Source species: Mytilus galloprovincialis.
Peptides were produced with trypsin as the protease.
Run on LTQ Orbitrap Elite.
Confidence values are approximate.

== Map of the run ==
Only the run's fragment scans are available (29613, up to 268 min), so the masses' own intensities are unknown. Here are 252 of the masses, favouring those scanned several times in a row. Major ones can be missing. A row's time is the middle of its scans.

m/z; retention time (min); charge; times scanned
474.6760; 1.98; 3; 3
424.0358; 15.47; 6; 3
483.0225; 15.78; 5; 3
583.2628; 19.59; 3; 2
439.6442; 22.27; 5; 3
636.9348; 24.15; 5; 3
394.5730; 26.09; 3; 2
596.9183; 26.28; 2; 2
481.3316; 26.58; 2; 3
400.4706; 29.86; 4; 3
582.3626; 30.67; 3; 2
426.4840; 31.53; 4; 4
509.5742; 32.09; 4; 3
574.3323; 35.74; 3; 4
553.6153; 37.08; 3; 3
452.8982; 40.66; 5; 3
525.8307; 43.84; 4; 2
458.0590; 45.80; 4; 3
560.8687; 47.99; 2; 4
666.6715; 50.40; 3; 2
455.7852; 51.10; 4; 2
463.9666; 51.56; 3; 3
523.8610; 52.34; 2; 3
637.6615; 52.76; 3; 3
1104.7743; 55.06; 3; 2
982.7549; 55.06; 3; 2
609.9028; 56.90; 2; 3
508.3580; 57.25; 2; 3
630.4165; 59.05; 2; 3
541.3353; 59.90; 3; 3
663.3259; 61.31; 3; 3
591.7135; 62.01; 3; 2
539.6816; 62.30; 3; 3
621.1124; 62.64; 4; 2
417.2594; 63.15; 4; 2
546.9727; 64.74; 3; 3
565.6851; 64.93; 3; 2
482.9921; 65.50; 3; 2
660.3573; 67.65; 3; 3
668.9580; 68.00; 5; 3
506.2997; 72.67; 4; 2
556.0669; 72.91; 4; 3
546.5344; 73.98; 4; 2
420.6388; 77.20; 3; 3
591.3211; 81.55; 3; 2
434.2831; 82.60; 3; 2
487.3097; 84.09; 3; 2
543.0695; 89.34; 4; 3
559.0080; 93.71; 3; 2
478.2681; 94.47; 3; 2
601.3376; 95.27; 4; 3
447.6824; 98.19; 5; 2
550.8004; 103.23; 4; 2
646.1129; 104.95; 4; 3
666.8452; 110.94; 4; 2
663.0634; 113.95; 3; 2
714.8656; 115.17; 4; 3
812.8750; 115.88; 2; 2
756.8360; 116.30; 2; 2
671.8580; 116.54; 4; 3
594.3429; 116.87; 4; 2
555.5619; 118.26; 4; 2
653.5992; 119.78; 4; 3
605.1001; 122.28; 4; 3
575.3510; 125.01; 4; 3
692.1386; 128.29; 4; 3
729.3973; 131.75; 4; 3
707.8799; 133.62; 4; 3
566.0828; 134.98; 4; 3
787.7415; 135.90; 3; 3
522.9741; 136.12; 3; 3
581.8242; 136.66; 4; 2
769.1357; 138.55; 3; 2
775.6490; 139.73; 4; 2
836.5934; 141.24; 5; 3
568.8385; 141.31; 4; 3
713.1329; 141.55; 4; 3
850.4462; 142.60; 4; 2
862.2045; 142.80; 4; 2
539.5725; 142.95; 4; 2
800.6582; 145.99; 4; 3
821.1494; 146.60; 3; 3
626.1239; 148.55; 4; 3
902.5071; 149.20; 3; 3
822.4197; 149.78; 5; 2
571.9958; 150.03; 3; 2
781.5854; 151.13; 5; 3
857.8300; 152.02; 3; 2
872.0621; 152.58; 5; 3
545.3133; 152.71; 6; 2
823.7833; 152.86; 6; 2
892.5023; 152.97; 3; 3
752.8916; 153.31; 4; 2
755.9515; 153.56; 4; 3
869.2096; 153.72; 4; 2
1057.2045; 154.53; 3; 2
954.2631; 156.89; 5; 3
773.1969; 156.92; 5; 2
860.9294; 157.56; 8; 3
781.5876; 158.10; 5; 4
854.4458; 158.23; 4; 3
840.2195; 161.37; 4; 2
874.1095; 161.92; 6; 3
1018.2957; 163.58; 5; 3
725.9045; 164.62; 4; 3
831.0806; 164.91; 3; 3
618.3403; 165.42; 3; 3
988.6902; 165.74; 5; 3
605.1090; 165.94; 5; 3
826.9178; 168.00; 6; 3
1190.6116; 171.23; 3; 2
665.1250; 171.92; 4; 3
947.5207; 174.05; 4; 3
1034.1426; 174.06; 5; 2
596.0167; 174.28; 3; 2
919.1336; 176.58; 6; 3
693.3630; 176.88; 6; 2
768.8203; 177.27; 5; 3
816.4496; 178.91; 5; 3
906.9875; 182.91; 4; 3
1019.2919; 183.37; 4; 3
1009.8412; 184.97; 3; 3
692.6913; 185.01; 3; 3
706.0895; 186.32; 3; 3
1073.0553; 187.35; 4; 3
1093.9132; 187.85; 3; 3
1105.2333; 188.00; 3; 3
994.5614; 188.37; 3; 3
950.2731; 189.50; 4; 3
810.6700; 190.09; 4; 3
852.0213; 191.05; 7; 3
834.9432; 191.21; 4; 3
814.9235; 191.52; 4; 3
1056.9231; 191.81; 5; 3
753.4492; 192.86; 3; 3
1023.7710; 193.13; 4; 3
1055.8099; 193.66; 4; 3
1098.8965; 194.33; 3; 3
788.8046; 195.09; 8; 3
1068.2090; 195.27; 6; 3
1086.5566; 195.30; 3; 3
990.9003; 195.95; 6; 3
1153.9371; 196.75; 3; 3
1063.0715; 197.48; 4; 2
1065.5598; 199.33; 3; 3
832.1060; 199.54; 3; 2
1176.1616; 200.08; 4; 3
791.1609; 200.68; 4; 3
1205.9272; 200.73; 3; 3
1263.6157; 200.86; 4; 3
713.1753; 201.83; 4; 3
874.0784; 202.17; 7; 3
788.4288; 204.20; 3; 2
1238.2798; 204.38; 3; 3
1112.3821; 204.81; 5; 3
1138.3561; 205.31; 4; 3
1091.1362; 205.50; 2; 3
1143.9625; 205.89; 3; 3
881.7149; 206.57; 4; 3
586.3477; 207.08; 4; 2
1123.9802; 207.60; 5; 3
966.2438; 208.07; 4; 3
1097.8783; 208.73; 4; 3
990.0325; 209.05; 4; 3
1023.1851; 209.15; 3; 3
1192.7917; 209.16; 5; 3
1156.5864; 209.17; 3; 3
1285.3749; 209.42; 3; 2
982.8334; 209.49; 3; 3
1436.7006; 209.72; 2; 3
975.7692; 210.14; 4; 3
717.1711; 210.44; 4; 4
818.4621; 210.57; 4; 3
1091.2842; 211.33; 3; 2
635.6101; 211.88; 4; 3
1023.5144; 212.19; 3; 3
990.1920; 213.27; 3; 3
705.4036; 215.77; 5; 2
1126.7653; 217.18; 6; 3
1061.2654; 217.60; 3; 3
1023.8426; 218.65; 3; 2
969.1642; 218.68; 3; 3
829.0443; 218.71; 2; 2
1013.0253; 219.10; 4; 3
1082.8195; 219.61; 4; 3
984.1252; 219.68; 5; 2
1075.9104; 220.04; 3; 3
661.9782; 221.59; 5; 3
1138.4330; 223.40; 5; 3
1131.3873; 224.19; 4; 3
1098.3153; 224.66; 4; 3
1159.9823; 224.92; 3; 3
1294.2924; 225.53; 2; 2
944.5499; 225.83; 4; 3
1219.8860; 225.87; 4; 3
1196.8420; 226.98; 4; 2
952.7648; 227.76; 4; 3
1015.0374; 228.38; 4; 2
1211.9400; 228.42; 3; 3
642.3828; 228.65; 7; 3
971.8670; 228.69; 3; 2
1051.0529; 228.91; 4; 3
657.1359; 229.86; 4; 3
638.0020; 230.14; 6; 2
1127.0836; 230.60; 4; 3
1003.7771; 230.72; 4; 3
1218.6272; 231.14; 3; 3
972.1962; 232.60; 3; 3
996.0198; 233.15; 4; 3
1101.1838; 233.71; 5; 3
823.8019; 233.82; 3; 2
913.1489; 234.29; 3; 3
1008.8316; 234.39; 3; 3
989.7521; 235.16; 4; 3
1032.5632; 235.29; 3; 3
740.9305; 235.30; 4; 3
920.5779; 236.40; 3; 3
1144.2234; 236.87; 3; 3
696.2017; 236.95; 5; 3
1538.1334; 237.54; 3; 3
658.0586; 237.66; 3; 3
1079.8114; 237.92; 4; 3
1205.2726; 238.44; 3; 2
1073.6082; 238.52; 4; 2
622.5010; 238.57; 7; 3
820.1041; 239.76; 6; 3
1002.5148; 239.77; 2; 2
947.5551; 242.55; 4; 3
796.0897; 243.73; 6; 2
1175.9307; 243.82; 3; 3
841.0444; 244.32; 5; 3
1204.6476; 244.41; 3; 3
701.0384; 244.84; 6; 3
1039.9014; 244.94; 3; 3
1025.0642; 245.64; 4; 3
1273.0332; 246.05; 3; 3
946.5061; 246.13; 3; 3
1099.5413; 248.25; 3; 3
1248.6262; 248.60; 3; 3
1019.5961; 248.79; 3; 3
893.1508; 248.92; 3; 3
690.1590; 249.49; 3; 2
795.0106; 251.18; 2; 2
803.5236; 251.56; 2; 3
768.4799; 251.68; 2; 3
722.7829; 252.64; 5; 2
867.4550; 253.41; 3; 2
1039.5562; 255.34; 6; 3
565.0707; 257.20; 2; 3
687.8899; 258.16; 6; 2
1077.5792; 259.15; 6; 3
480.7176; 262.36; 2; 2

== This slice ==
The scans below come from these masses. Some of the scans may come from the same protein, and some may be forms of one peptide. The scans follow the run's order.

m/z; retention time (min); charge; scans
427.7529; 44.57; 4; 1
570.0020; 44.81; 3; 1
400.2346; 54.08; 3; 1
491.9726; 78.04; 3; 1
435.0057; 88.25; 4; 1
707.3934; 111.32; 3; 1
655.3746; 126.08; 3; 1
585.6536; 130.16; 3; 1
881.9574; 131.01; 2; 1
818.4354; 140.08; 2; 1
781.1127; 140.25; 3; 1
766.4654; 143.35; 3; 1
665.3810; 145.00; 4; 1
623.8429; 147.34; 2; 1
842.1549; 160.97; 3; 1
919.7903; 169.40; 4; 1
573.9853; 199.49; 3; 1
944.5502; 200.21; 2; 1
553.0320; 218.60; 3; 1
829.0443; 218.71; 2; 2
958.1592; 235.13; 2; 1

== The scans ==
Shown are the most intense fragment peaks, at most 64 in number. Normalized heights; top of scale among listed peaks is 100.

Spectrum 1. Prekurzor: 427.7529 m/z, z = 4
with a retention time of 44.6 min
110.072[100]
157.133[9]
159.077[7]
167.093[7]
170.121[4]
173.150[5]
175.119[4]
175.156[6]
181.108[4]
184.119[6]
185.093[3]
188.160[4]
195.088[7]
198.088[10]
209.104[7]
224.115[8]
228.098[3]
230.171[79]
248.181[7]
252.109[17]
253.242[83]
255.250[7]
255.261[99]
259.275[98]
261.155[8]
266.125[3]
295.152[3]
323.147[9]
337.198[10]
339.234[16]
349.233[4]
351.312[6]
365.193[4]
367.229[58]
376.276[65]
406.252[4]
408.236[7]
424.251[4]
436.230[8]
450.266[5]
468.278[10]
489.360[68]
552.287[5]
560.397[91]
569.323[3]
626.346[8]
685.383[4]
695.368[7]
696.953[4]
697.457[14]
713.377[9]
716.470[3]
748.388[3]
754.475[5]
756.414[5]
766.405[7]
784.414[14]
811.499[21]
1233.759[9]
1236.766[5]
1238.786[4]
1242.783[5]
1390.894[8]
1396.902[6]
Labelled peaks: 110.072 Imm-H, 159.077 int(TG), 167.093 int(GH-CO), 181.108 int(HA-CO), 184.119 b1^2, 195.088 int(GH), 209.104 int(HA), 230.171 cleaved tag, 252.109 int(GGH), 266.125 int(GHA), 323.147 int(GGHA), 339.234 a1, 349.233 y4^2, 365.193 int(LGGH), 367.229 b1, 376.276 y1, 406.252 y6^2, 450.266 b2-H2O, 468.278 b2, 489.360 y2, 560.397 y3, 569.323 b3, 626.346 b4, 685.383 a5, 695.368 b5-H2O, 697.457 y4, 713.377 b5, 754.475 y5, 766.405 b6-H2O, 784.414 b6, 811.499 y6
Best match: [TMT6plex]-HTTGSALGGHAIK[TMT6plex]
Confidence: confident, 99%
Source protein: Cathepsin B-like cysteine proteinase (MGAL_10B076451, A0A8B6DHE3)

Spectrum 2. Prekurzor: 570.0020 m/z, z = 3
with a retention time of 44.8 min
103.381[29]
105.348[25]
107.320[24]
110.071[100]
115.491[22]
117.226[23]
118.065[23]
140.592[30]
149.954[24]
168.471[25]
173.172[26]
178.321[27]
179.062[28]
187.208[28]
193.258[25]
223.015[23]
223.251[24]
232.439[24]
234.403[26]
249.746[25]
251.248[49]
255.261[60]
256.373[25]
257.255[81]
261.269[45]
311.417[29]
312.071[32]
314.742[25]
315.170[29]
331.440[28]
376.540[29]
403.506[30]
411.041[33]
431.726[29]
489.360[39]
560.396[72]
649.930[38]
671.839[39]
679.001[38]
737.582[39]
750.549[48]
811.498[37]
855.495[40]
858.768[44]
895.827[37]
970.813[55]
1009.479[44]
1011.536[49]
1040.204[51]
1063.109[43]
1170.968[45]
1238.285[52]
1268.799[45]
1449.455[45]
Same neutral mass as scan 1, at another charge and at about the same time. Shared peaks include scan 1's y2, y3 and y6.
Labelled peaks: 110.071 Imm-H, 489.360 y2, 560.396 y3, 811.498 y6, 1011.536 b9
Best match: [TMT6plex]-HTTGSALGGHAIK[TMT6plex]
Confidence: fairly confident, 90%
Source protein: Cathepsin B-like cysteine proteinase (MGAL_10B076451, A0A8B6DHE3)

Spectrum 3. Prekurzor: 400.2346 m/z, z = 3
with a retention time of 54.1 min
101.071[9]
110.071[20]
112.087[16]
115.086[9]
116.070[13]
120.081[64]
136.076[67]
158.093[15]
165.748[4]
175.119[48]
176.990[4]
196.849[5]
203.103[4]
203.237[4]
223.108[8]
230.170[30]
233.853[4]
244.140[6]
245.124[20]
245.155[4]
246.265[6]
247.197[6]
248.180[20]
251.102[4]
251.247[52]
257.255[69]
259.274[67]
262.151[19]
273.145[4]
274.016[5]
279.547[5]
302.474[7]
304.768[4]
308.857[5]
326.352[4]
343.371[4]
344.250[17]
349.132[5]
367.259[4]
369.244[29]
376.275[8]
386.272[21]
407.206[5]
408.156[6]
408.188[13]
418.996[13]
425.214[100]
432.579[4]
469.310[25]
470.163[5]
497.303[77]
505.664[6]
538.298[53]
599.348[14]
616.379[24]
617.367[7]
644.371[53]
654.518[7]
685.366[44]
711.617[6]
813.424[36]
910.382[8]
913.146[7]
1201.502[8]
Labelled peaks: 101.071 Imm-Q, 112.087 Imm-R-NH3, 120.081 Imm-F, 136.076 Imm-Y, 158.093 y1-NH3, 175.119 y1, 223.108 int(YS-CO), 230.170 cleaved tag, 244.140 y2-H2O, 245.124 y2-NH3, 251.102 int(YS), 262.151 y2, 386.272 b1, 407.206 y3-H2O, 408.188 y3-NH3, 425.214 y3, 497.303 b2-NH3, 538.298 y4, 644.371 b3-NH3, 685.366 y5, 813.424 y6
Best match: [TMT6plex]-RQFIYSR
Confidence: confident, 99%
Source protein: GDP-L-fucose synthase (MGAL_10B027456, A0A8B6CCQ1)

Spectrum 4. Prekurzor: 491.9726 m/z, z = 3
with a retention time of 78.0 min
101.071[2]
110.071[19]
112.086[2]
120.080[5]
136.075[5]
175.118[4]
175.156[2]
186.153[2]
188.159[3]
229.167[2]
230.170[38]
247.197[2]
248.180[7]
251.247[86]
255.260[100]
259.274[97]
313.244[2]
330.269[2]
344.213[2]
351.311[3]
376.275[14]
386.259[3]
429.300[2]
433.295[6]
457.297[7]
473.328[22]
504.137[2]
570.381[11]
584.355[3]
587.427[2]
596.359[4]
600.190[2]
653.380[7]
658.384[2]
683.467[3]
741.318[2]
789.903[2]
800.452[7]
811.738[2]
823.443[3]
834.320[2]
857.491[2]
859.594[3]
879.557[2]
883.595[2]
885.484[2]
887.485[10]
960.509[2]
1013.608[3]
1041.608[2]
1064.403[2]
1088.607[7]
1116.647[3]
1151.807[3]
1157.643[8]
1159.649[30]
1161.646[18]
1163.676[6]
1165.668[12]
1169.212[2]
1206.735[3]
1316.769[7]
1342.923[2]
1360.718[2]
Labelled peaks: 120.080 Imm-F, 136.075 Imm-Y, 230.170 cleaved tag, 376.275 y1, 433.295 y2, 587.427 b1, 596.359 y3, 653.380 y4, 800.452 y5, 887.485 y6, 1041.608 b5
Best match: [TMT6plex]-K[TMT6plex]SFGYGK[TMT6plex]
Confidence: fairly confident, 90%
Source protein: Uncharacterized protein (MGAL_10B018108, A0A8B6ES13)

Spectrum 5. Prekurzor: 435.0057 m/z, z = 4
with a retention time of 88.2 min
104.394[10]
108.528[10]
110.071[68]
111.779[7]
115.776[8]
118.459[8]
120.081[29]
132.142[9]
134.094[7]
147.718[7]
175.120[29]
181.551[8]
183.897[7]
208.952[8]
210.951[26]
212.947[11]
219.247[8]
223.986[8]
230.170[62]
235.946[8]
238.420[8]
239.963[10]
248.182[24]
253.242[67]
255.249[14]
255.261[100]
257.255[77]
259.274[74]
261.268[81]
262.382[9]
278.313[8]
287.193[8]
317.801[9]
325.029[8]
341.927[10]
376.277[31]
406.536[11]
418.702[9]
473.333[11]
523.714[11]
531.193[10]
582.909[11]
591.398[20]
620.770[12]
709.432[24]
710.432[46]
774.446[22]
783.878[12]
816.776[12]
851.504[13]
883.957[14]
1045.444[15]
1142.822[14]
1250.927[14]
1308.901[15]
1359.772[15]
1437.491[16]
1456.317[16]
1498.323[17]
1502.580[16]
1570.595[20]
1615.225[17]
Labelled peaks: none
Best match: no reliable match

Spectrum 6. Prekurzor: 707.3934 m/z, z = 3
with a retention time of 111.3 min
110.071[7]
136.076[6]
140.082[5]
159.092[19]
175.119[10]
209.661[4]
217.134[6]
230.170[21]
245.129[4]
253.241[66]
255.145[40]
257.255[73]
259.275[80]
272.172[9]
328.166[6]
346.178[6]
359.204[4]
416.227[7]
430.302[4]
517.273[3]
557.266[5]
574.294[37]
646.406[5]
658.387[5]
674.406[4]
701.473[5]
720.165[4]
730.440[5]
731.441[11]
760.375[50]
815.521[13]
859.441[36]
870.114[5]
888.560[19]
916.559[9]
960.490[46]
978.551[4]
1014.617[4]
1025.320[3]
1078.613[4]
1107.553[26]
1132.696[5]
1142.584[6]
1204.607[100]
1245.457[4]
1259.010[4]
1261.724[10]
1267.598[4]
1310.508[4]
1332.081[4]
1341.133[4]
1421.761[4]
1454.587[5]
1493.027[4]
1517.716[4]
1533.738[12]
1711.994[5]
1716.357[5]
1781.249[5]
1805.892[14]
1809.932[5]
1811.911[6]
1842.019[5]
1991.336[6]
Labelled peaks: 159.092 Imm-W, 175.119 y1, 217.134 int(PF-CO), 230.170 cleaved tag, 245.129 int(PF), 255.145 y2-NH3, 272.172 y2, 328.166 int(TPF-H2O), 346.178 int(TPF), 359.204 y3, 416.227 y4, 517.273 y5, 557.266 y6-NH3, 574.294 y6, 701.473 b2, 760.375 y7, 815.521 b3, 859.441 y8, 916.559 b4, 960.490 y9, 1107.553 y10, 1204.607 y11, 1261.724 b7, 1533.738 y14
Best match: [TMT6plex]-K[TMT6plex]NNTPFTVWGTGSPR
Confidence: confident, 99%
Source protein: GDP-L-fucose synthase (MGAL_10B027456, A0A8B6CCQ1)

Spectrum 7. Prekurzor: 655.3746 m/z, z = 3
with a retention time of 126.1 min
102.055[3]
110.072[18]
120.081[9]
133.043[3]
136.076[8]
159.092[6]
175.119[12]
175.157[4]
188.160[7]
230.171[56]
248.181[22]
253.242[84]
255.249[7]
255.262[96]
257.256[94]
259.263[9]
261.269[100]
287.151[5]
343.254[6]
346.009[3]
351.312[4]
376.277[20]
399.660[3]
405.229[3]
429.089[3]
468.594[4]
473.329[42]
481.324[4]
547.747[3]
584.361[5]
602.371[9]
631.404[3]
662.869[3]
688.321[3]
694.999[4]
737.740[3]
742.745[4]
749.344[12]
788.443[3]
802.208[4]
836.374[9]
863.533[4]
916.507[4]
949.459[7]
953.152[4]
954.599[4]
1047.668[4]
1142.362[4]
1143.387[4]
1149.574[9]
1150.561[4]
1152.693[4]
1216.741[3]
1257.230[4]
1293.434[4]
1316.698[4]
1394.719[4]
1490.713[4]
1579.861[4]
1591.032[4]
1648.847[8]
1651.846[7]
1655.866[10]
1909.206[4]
Labelled peaks: 133.043 Imm-C(cam), 175.119 y1, 230.171 cleaved tag, 343.254 b1, 405.229 y3, 749.344 y6, 836.374 y7, 949.459 y8, 1149.574 y10
Best match: [TMT6plex]-LK[TMT6plex]DSILSPSC[Carbamidomethyl]MVR
Confidence: fairly confident, 85%
Source protein: Ubiquitin carboxyl-terminal hydrolase 7 (MGAL_10B065698, A0A8B6CAT0)

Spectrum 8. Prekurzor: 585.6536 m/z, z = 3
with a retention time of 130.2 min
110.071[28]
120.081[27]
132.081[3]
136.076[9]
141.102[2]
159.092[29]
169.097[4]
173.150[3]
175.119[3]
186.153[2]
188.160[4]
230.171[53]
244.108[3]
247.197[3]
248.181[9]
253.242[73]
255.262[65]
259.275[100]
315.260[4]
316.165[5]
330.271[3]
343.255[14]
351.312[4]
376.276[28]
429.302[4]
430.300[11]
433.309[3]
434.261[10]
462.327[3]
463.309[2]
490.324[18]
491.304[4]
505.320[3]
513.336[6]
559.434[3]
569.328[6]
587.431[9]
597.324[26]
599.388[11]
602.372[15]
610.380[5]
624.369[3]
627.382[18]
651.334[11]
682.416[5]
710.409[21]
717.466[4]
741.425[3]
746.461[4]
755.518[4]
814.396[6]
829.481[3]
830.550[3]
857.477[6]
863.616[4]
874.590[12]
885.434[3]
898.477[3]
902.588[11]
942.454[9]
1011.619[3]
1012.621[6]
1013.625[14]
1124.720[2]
Labelled peaks: 110.071 Imm-H, 120.081 Imm-F, 136.076 Imm-Y, 230.171 cleaved tag, 376.276 y1, 434.261 b2, 513.336 y2, 569.328 a3, 597.324 b3, 624.369 y3-NH3, 682.416 a4, 710.409 b4, 829.481 a5, 857.477 b5, 898.477 y5
Best match: [TMT6plex]-GFYLFPC[Carbamidomethyl]QHK[TMT6plex]
Confidence: confident, 99%
Source protein: Vacuolar protein sorting-associated protein 18 (MGAL_10B036947, A0A8B6ESC0)
Probably co-isolated: [TMT6plex]-LFHWGAYC[Carbamidomethyl]DK[TMT6plex] (3+, m/z 585.64): 490.324 b2, 491.304 y2, 627.382 b3, 651.334 y3, 814.396 y4, 885.434 y5, 942.454 y6

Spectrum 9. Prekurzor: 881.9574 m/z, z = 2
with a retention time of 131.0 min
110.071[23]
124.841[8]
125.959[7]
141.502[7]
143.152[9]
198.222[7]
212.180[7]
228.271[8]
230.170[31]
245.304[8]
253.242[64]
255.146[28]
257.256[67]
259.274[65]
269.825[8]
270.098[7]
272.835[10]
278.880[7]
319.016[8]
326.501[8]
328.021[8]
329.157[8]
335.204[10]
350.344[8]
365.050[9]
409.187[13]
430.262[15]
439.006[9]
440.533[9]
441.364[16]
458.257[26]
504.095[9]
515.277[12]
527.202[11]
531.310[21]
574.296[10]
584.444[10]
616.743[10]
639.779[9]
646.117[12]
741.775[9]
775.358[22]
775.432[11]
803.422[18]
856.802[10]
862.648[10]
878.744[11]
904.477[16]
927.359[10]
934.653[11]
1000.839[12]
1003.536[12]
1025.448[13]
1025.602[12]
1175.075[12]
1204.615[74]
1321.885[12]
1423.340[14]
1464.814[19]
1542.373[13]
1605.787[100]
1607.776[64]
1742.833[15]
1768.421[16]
Compared with scan 6, this peptide measures about 357.26 Da lighter. The peaks in common include scan 6's y6 and y11. Shifted by that mass: that scan's b3 to 458.257 (b2 here), b7 to 904.477 (b6 here).
Labelled peaks: 230.170 cleaved tag, 255.146 y2-NH3, 430.262 a2, 458.257 b2, 531.310 a3, 574.296 y6, 775.432 a5, 803.422 b5, 904.477 b6, 1003.536 b7, 1204.615 y11
Best match: [TMT6plex]-NNTPFTVWGTGSPR
Confidence: fairly confident, 90%
Source protein: GDP-L-fucose synthase (MGAL_10B027456, A0A8B6CCQ1)

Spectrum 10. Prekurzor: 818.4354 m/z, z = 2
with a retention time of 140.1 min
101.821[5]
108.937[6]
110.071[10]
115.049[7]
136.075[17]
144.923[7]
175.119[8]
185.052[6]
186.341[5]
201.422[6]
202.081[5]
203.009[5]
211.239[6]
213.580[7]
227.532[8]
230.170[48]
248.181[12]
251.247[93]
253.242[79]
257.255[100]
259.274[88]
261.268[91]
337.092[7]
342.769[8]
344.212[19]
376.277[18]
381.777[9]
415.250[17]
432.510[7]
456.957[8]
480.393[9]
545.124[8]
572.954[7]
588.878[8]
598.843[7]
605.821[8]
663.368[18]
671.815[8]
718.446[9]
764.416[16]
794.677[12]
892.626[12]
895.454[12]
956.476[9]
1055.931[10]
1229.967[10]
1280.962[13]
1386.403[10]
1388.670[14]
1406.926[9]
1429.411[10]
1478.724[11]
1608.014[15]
Labelled peaks: 136.075 Imm-Y, 230.170 cleaved tag, 344.212 b1, 376.277 y1, 415.250 b2, 663.368 b4, 764.416 b5, 895.454 b6, 956.476 y6-NH3
Best match: [TMT6plex]-NAFTTMAYMK[TMT6plex]
Confidence: fairly confident, 90%
Source protein: Uncharacterized protein (MGAL_10B018108, A0A8B6ES13)

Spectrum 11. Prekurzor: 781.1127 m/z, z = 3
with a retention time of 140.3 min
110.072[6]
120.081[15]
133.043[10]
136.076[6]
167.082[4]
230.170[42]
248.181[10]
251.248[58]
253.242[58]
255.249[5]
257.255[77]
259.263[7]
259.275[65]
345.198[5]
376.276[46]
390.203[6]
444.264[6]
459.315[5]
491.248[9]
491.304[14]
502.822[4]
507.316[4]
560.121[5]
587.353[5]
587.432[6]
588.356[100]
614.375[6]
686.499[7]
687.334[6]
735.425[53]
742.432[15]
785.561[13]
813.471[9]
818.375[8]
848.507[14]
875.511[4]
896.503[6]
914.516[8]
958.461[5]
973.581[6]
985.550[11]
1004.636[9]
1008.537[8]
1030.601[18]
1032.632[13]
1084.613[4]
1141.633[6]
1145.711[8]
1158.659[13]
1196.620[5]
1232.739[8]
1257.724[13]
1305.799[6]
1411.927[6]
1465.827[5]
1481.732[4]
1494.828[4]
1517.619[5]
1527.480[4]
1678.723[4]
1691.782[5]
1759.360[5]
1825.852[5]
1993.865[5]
Labelled peaks: 120.081 Imm-F, 133.043 Imm-C(cam), 230.170 cleaved tag, 376.276 y1, 491.304 y2, 587.432 b1, 588.356 y3, 686.499 b2, 735.425 y4, 785.561 b3, 848.507 y5, 1004.636 a5, 1008.537 y6, 1032.632 b5, 1145.711 b6, 1196.620 y8, 1232.739 b7
Best match: [TMT6plex]-K[TMT6plex]VVSC[Carbamidomethyl]LSTC[Carbamidomethyl]IFPDK[TMT6plex]
Confidence: confident, 99%
Source protein: GDP-L-fucose synthase (MGAL_10B027456, A0A8B6CCQ1)

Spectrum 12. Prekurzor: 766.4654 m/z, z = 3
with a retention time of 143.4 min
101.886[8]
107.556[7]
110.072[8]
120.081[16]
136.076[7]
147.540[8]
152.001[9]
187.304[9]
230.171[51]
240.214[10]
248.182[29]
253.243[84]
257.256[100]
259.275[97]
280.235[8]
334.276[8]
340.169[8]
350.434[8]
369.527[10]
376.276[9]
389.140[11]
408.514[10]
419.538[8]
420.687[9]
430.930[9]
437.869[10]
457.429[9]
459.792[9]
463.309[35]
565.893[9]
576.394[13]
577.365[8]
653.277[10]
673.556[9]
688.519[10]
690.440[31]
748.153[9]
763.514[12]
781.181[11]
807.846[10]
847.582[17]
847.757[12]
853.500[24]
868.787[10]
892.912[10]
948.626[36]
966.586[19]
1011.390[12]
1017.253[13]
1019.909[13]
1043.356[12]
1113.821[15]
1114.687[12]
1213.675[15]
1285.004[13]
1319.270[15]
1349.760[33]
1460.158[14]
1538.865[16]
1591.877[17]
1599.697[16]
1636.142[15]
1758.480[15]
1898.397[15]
Labelled peaks: 120.081 Imm-F, 136.076 Imm-Y, 230.171 cleaved tag, 376.276 y1, 463.309 y2, 576.394 y3, 690.440 y4, 847.582 b3, 853.500 y5, 948.626 b4, 966.586 y6, 1349.760 y10
Best match: [TMT6plex]-FK[TMT6plex]LTPGQTLYNISK[TMT6plex]
Confidence: confident, 99%
Source protein: Nucleoside phosphorylase domain-containing protein (MGAL_10B038876, A0A8B6CR65)

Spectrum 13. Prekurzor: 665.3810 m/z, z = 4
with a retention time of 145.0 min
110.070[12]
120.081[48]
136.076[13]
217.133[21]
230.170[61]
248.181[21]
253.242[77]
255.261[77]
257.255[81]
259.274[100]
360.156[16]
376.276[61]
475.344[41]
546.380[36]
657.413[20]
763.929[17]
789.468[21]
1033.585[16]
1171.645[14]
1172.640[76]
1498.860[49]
Labelled peaks: 120.081 Imm-F, 136.076 Imm-Y, 230.170 cleaved tag, 360.156 int(PDF), 376.276 y1, 475.344 y2, 546.380 y3, 657.413 y4-NH3, 763.929 b8^2, 789.468 y5, 1033.585 y7
Best match: [TMT6plex]-K[TMT6plex]YRPDFNFVPFDQAVK[TMT6plex]
Confidence: fairly confident, 90%
Source protein: GDP-L-fucose synthase (MGAL_10B027456, A0A8B6CCQ1)

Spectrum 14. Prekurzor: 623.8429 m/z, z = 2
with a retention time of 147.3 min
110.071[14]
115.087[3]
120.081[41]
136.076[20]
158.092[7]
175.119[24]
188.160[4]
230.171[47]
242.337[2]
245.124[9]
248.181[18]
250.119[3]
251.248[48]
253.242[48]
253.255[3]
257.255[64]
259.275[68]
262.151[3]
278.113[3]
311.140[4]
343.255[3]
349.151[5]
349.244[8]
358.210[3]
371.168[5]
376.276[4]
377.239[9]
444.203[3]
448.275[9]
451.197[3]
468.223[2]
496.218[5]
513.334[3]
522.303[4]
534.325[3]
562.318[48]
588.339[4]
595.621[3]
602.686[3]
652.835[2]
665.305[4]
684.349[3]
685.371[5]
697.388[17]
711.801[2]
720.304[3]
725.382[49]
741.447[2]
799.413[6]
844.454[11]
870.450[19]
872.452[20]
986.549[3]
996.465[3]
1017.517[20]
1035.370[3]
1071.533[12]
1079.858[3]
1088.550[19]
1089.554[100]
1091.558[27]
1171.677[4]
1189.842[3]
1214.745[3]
Labelled peaks: 120.081 Imm-F, 136.076 Imm-Y, 158.092 y1-NH3, 175.119 y1, 230.171 cleaved tag, 245.124 y2-NH3, 262.151 y2, 349.151 int(ANY), 349.244 a1, 358.210 y3-NH3, 377.239 b1, 448.275 b2, 496.218 int(ANYF), 522.303 y4, 534.325 a3, 562.318 b3, 685.371 y5, 697.388 a4, 725.382 b4, 799.413 y6, 844.454 a5, 870.450 y7, 872.452 b5
Best match: [TMT6plex]-FANYFLSR
Confidence: confident, 99%
Source protein: Dolichyl-diphosphooligosaccharide--protein glycosyltransferase subunit 2 (MGAL_10B046486, A0A8B6DX16)

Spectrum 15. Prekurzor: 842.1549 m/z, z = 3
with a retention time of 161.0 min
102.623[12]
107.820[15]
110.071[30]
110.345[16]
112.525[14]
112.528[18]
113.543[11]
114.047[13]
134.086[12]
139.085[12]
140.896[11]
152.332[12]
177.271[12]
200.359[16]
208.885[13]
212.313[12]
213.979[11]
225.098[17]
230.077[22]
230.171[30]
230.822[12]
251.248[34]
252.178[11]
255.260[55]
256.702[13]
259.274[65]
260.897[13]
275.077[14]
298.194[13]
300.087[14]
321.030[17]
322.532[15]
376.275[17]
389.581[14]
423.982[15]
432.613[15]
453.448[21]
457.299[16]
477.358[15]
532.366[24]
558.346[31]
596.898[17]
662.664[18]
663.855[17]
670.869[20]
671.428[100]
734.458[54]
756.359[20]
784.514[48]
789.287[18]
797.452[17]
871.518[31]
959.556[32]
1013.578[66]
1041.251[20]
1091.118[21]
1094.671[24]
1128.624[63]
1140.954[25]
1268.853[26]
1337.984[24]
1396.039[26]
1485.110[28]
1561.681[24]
Labelled peaks: 110.071 Imm-H, 230.171 cleaved tag, 376.275 y1, 457.299 b2, 532.366 y3, 558.346 b3, 671.428 b4, 734.458 y5, 784.514 b5, 871.518 y6, 1013.578 b7
Best match: [TMT6plex]-INTLINDNVLNISHTTGVK[TMT6plex]
Confidence: confident, 99%
Source protein: GDP-L-fucose synthase (MGAL_10B027456, A0A8B6CCQ1)

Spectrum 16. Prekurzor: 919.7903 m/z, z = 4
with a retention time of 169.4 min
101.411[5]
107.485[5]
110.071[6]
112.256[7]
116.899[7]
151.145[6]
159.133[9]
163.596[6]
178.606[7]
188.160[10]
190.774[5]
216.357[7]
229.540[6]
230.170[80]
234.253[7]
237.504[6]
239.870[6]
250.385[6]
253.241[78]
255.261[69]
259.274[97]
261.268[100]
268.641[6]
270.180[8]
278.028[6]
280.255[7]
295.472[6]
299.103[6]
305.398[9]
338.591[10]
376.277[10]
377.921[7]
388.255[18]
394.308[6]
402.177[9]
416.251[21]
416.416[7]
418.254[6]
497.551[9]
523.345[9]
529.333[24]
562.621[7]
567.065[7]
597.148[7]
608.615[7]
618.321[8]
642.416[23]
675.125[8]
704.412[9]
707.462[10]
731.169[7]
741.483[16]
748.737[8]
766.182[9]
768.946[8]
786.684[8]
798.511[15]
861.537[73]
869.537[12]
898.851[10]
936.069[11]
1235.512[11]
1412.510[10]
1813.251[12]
Labelled peaks: 230.170 cleaved tag, 270.180 int(LVG), 376.277 y1, 388.255 a1, 416.251 b1, 523.345 y2, 529.333 b2, 642.416 b3, 707.462 y4, 741.483 b4, 798.511 b5, 861.537 y6, 869.537 b6
Best match: [TMT6plex]-WILVGAPTSQDK[TMT6plex]FQTNVNK[TMT6plex]PGALFK[TMT6plex]
Confidence: fairly confident, 90%
Source protein: Integrin alpha 9 (MGAL_10B013679, A0A8B6HJY6)

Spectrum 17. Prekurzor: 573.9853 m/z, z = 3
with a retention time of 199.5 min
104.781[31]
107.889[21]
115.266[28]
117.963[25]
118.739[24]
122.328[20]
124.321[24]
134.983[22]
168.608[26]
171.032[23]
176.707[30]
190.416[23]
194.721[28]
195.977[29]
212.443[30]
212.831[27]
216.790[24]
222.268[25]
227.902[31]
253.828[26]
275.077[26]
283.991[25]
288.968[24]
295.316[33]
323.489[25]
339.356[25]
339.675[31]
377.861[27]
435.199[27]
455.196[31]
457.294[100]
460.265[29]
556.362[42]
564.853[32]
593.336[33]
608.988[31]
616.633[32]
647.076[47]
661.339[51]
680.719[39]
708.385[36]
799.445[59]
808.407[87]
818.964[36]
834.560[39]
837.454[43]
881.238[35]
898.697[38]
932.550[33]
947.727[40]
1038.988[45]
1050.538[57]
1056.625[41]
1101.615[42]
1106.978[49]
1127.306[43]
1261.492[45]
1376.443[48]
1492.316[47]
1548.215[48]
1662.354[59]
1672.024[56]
Labelled peaks: 457.294 b2, 556.362 b3, 661.339 y5, 799.445 b5, 808.407 y6, 1050.538 y8
Best match: [TMT6plex]-INVNEIFC[Carbamidomethyl]NLVR
Confidence: confident, 99%
Source protein: small monomeric GTPase (MGAL_10B039027, A0A8B6HJD2)

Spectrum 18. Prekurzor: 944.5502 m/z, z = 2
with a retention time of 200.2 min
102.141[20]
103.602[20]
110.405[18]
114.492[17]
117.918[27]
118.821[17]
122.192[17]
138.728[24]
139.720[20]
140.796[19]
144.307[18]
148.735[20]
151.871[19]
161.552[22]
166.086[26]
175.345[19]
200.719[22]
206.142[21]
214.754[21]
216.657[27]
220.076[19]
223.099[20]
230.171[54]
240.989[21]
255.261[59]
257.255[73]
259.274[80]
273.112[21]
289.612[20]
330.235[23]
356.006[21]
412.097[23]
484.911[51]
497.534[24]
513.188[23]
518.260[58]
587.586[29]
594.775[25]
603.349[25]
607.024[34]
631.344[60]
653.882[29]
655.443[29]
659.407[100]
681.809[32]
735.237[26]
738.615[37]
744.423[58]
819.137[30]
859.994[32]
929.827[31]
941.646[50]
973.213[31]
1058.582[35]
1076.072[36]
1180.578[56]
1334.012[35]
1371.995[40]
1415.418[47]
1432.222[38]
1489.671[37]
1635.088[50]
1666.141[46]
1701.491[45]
Labelled peaks: 230.171 cleaved tag, 330.235 a1, 518.260 b2, 603.349 a3, 631.344 b3, 659.407 y3, 744.423 b4
Best match: [TMT6plex]-QC[Carbamidomethyl]ILPQLFPWK[TMT6plex]
Confidence: fairly confident, 90%
Source protein: Uncharacterized protein (AM593_05816, A0A3L5TSW9)

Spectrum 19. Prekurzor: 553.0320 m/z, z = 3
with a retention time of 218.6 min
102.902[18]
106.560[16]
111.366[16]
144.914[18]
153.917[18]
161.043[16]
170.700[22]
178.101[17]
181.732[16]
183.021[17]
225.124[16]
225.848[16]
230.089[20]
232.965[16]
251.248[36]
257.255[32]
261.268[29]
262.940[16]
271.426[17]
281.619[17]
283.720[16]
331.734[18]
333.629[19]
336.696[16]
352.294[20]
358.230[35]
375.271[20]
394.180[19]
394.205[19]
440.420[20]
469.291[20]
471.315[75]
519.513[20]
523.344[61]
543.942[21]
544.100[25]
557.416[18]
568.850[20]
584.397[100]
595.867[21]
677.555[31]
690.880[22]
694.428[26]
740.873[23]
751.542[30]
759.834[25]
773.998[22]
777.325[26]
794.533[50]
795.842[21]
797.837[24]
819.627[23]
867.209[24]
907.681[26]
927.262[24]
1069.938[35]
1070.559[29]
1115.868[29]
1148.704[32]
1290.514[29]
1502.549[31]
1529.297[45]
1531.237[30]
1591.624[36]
Labelled peaks: 358.230 b1, 471.315 b2, 523.344 y2, 584.397 b3, 794.533 b5
Best match: [TMT6plex]-QILPILNIFK[TMT6plex]
Confidence: confident, 98%
Source protein: Uncharacterized protein (MGAL_10B018108, A0A8B6ES13)

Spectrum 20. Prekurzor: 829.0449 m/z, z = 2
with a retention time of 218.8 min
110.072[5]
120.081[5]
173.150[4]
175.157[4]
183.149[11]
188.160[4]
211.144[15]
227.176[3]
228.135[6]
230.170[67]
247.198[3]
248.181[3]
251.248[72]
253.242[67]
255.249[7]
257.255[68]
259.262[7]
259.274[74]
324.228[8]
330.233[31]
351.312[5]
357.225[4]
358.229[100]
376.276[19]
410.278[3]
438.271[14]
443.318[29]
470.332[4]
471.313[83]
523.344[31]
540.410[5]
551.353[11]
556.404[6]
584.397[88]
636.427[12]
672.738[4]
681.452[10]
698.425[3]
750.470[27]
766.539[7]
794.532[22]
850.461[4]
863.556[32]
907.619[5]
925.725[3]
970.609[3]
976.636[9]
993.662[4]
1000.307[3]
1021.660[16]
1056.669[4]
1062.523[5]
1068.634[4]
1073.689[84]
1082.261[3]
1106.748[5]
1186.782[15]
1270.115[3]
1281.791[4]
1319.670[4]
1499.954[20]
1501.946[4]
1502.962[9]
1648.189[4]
Same neutral mass as scan 19, in a different charge state and at about the same time. Recurring here: scan 19's b1, b2, b3, b5 and y2.
Labelled peaks: 120.081 Imm-F, 183.149 int(LP-CO), 211.144 int(LP), 227.176 int(IL), 228.135 int(LN), 230.170 cleaved tag, 324.228 int(ILP), 330.233 a1, 358.229 b1, 376.276 y1, 438.271 int(PILN), 443.318 a2, 471.313 b2, 523.344 y2, 551.353 int(PILNI), 556.404 a3, 584.397 b3, 636.427 y3, 681.452 b4, 698.425 int(PILNIF), 750.470 y4, 766.539 a5, 794.532 b5, 863.556 y5, 907.619 b6, 976.636 y6, 993.662 a7, 1021.660 b7, 1056.669 y7-NH3, 1073.689 y7, 1186.782 y8
Best match: [TMT6plex]-QILPILNIFK[TMT6plex]
Confidence: confident, 99%
Source protein: Uncharacterized protein (MGAL_10B018108, A0A8B6ES13)

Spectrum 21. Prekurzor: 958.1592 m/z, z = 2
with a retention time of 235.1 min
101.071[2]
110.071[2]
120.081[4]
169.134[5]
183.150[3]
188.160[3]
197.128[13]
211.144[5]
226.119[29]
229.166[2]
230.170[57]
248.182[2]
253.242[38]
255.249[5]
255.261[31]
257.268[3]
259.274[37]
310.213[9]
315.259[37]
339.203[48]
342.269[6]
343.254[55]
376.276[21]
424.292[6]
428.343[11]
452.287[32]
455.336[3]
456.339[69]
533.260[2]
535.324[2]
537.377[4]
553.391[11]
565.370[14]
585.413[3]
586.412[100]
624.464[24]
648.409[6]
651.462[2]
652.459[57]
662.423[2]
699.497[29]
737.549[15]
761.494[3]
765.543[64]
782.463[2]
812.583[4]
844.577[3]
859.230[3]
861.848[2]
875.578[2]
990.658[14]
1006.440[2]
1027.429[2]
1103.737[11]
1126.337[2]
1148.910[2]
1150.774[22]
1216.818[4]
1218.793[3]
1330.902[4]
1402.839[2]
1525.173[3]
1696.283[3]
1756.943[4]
Labelled peaks: 101.071 Imm-Q, 169.134 int(PV-CO), 183.150 int(LP-CO), 197.128 int(PV), 211.144 int(LP), 226.119 int(PQ), 230.170 cleaved tag, 310.213 int(LPV), 315.259 a1, 339.203 int(IPQ), 343.254 b1, 376.276 y1, 428.343 a2, 452.287 int(IPQL), 456.339 b2, 535.324 int(PVIPQ), 553.391 b3, 565.370 int(PQLII), 586.412 y3, 624.464 a4, 648.409 int(PVIPQL), 652.459 b4, 662.423 int(PQLIIP), 699.497 y4, 737.549 a5, 765.543 b5, 812.583 y5, 990.658 b7, 1103.737 b8, 1150.774 y8, 1216.818 b9
Best match: [TMT6plex]-ILPVIPQLIIPIK[TMT6plex]
Confidence: confident, 99%
Source protein: Uncharacterized protein (MGAL_10B018108, A0A8B6ES13)

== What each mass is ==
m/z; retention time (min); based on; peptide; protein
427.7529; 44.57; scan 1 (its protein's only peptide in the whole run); [TMT6plex]-HTTGSALGGHAIK[TMT6plex]; Cathepsin B-like cysteine proteinase (A0A8B6DHE3) (rests on one peptide)
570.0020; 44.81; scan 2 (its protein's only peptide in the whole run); [TMT6plex]-HTTGSALGGHAIK[TMT6plex]; Cathepsin B-like cysteine proteinase (A0A8B6DHE3) (rests on one peptide)
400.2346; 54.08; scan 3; [TMT6plex]-RQFIYSR; GDP-L-fucose synthase (A0A8B6CCQ1)
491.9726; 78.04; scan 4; [TMT6plex]-K[TMT6plex]SFGYGK[TMT6plex]; Uncharacterized protein (A0A8B6ES13)
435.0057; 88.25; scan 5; unassigned; -
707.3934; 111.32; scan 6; [TMT6plex]-K[TMT6plex]NNTPFTVWGTGSPR; GDP-L-fucose synthase (A0A8B6CCQ1)
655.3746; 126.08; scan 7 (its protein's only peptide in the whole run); [TMT6plex]-LK[TMT6plex]DSILSPSC[Carbamidomethyl]MVR; Ubiquitin carboxyl-terminal hydrolase 7 (A0A8B6CAT0) (rests on one peptide)
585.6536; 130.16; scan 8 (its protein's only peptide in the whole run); [TMT6plex]-GFYLFPC[Carbamidomethyl]QHK[TMT6plex]; Vacuolar protein sorting-associated protein 18 (A0A8B6ESC0) (rests on one peptide)
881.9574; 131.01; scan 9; [TMT6plex]-NNTPFTVWGTGSPR; GDP-L-fucose synthase (A0A8B6CCQ1)
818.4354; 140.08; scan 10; [TMT6plex]-NAFTTMAYMK[TMT6plex]; Uncharacterized protein (A0A8B6ES13)
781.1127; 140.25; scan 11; [TMT6plex]-K[TMT6plex]VVSC[Carbamidomethyl]LSTC[Carbamidomethyl]IFPDK[TMT6plex]; GDP-L-fucose synthase (A0A8B6CCQ1)
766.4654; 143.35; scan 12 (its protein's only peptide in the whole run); [TMT6plex]-FK[TMT6plex]LTPGQTLYNISK[TMT6plex]; Nucleoside phosphorylase domain-containing protein (A0A8B6CR65) (rests on one peptide)
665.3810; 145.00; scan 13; [TMT6plex]-K[TMT6plex]YRPDFNFVPFDQAVK[TMT6plex]; GDP-L-fucose synthase (A0A8B6CCQ1)
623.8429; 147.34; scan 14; [TMT6plex]-FANYFLSR; Dolichyl-diphosphooligosaccharide--protein glycosyltransferase subunit 2 (A0A8B6DX16)
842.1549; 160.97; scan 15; [TMT6plex]-INTLINDNVLNISHTTGVK[TMT6plex]; GDP-L-fucose synthase (A0A8B6CCQ1)
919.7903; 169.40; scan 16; [TMT6plex]-WILVGAPTSQDK[TMT6plex]FQTNVNK[TMT6plex]PGALFK[TMT6plex]; Integrin alpha 9 (A0A8B6HJY6)
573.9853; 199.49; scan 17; [TMT6plex]-INVNEIFC[Carbamidomethyl]NLVR; small monomeric GTPase (A0A8B6HJD2)
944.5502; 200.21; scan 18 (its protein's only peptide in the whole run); [TMT6plex]-QC[Carbamidomethyl]ILPQLFPWK[TMT6plex]; Uncharacterized protein (A0A3L5TSW9) (rests on one peptide)
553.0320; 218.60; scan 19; [TMT6plex]-QILPILNIFK[TMT6plex]; Uncharacterized protein (A0A8B6ES13)
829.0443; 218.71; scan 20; [TMT6plex]-QILPILNIFK[TMT6plex]; Uncharacterized protein (A0A8B6ES13)
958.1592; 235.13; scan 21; [TMT6plex]-ILPVIPQLIIPIK[TMT6plex]; Uncharacterized protein (A0A8B6ES13)

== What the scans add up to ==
- Scans 3, 6, 9, 11, 13 and 15: 6 peptides of GDP-L-fucose synthase (MGAL_10B027456, A0A8B6CCQ1). These scans cover residues 86-118, 197-218 and 288-303 of its 318 residues.
- Scans 4, 10, 19, 20 and 21: 4 peptides of Uncharacterized protein (MGAL_10B018108, A0A8B6ES13). These scans cover residues 13-19, 30-39, 137-149 and 187-196 of its 252 residues.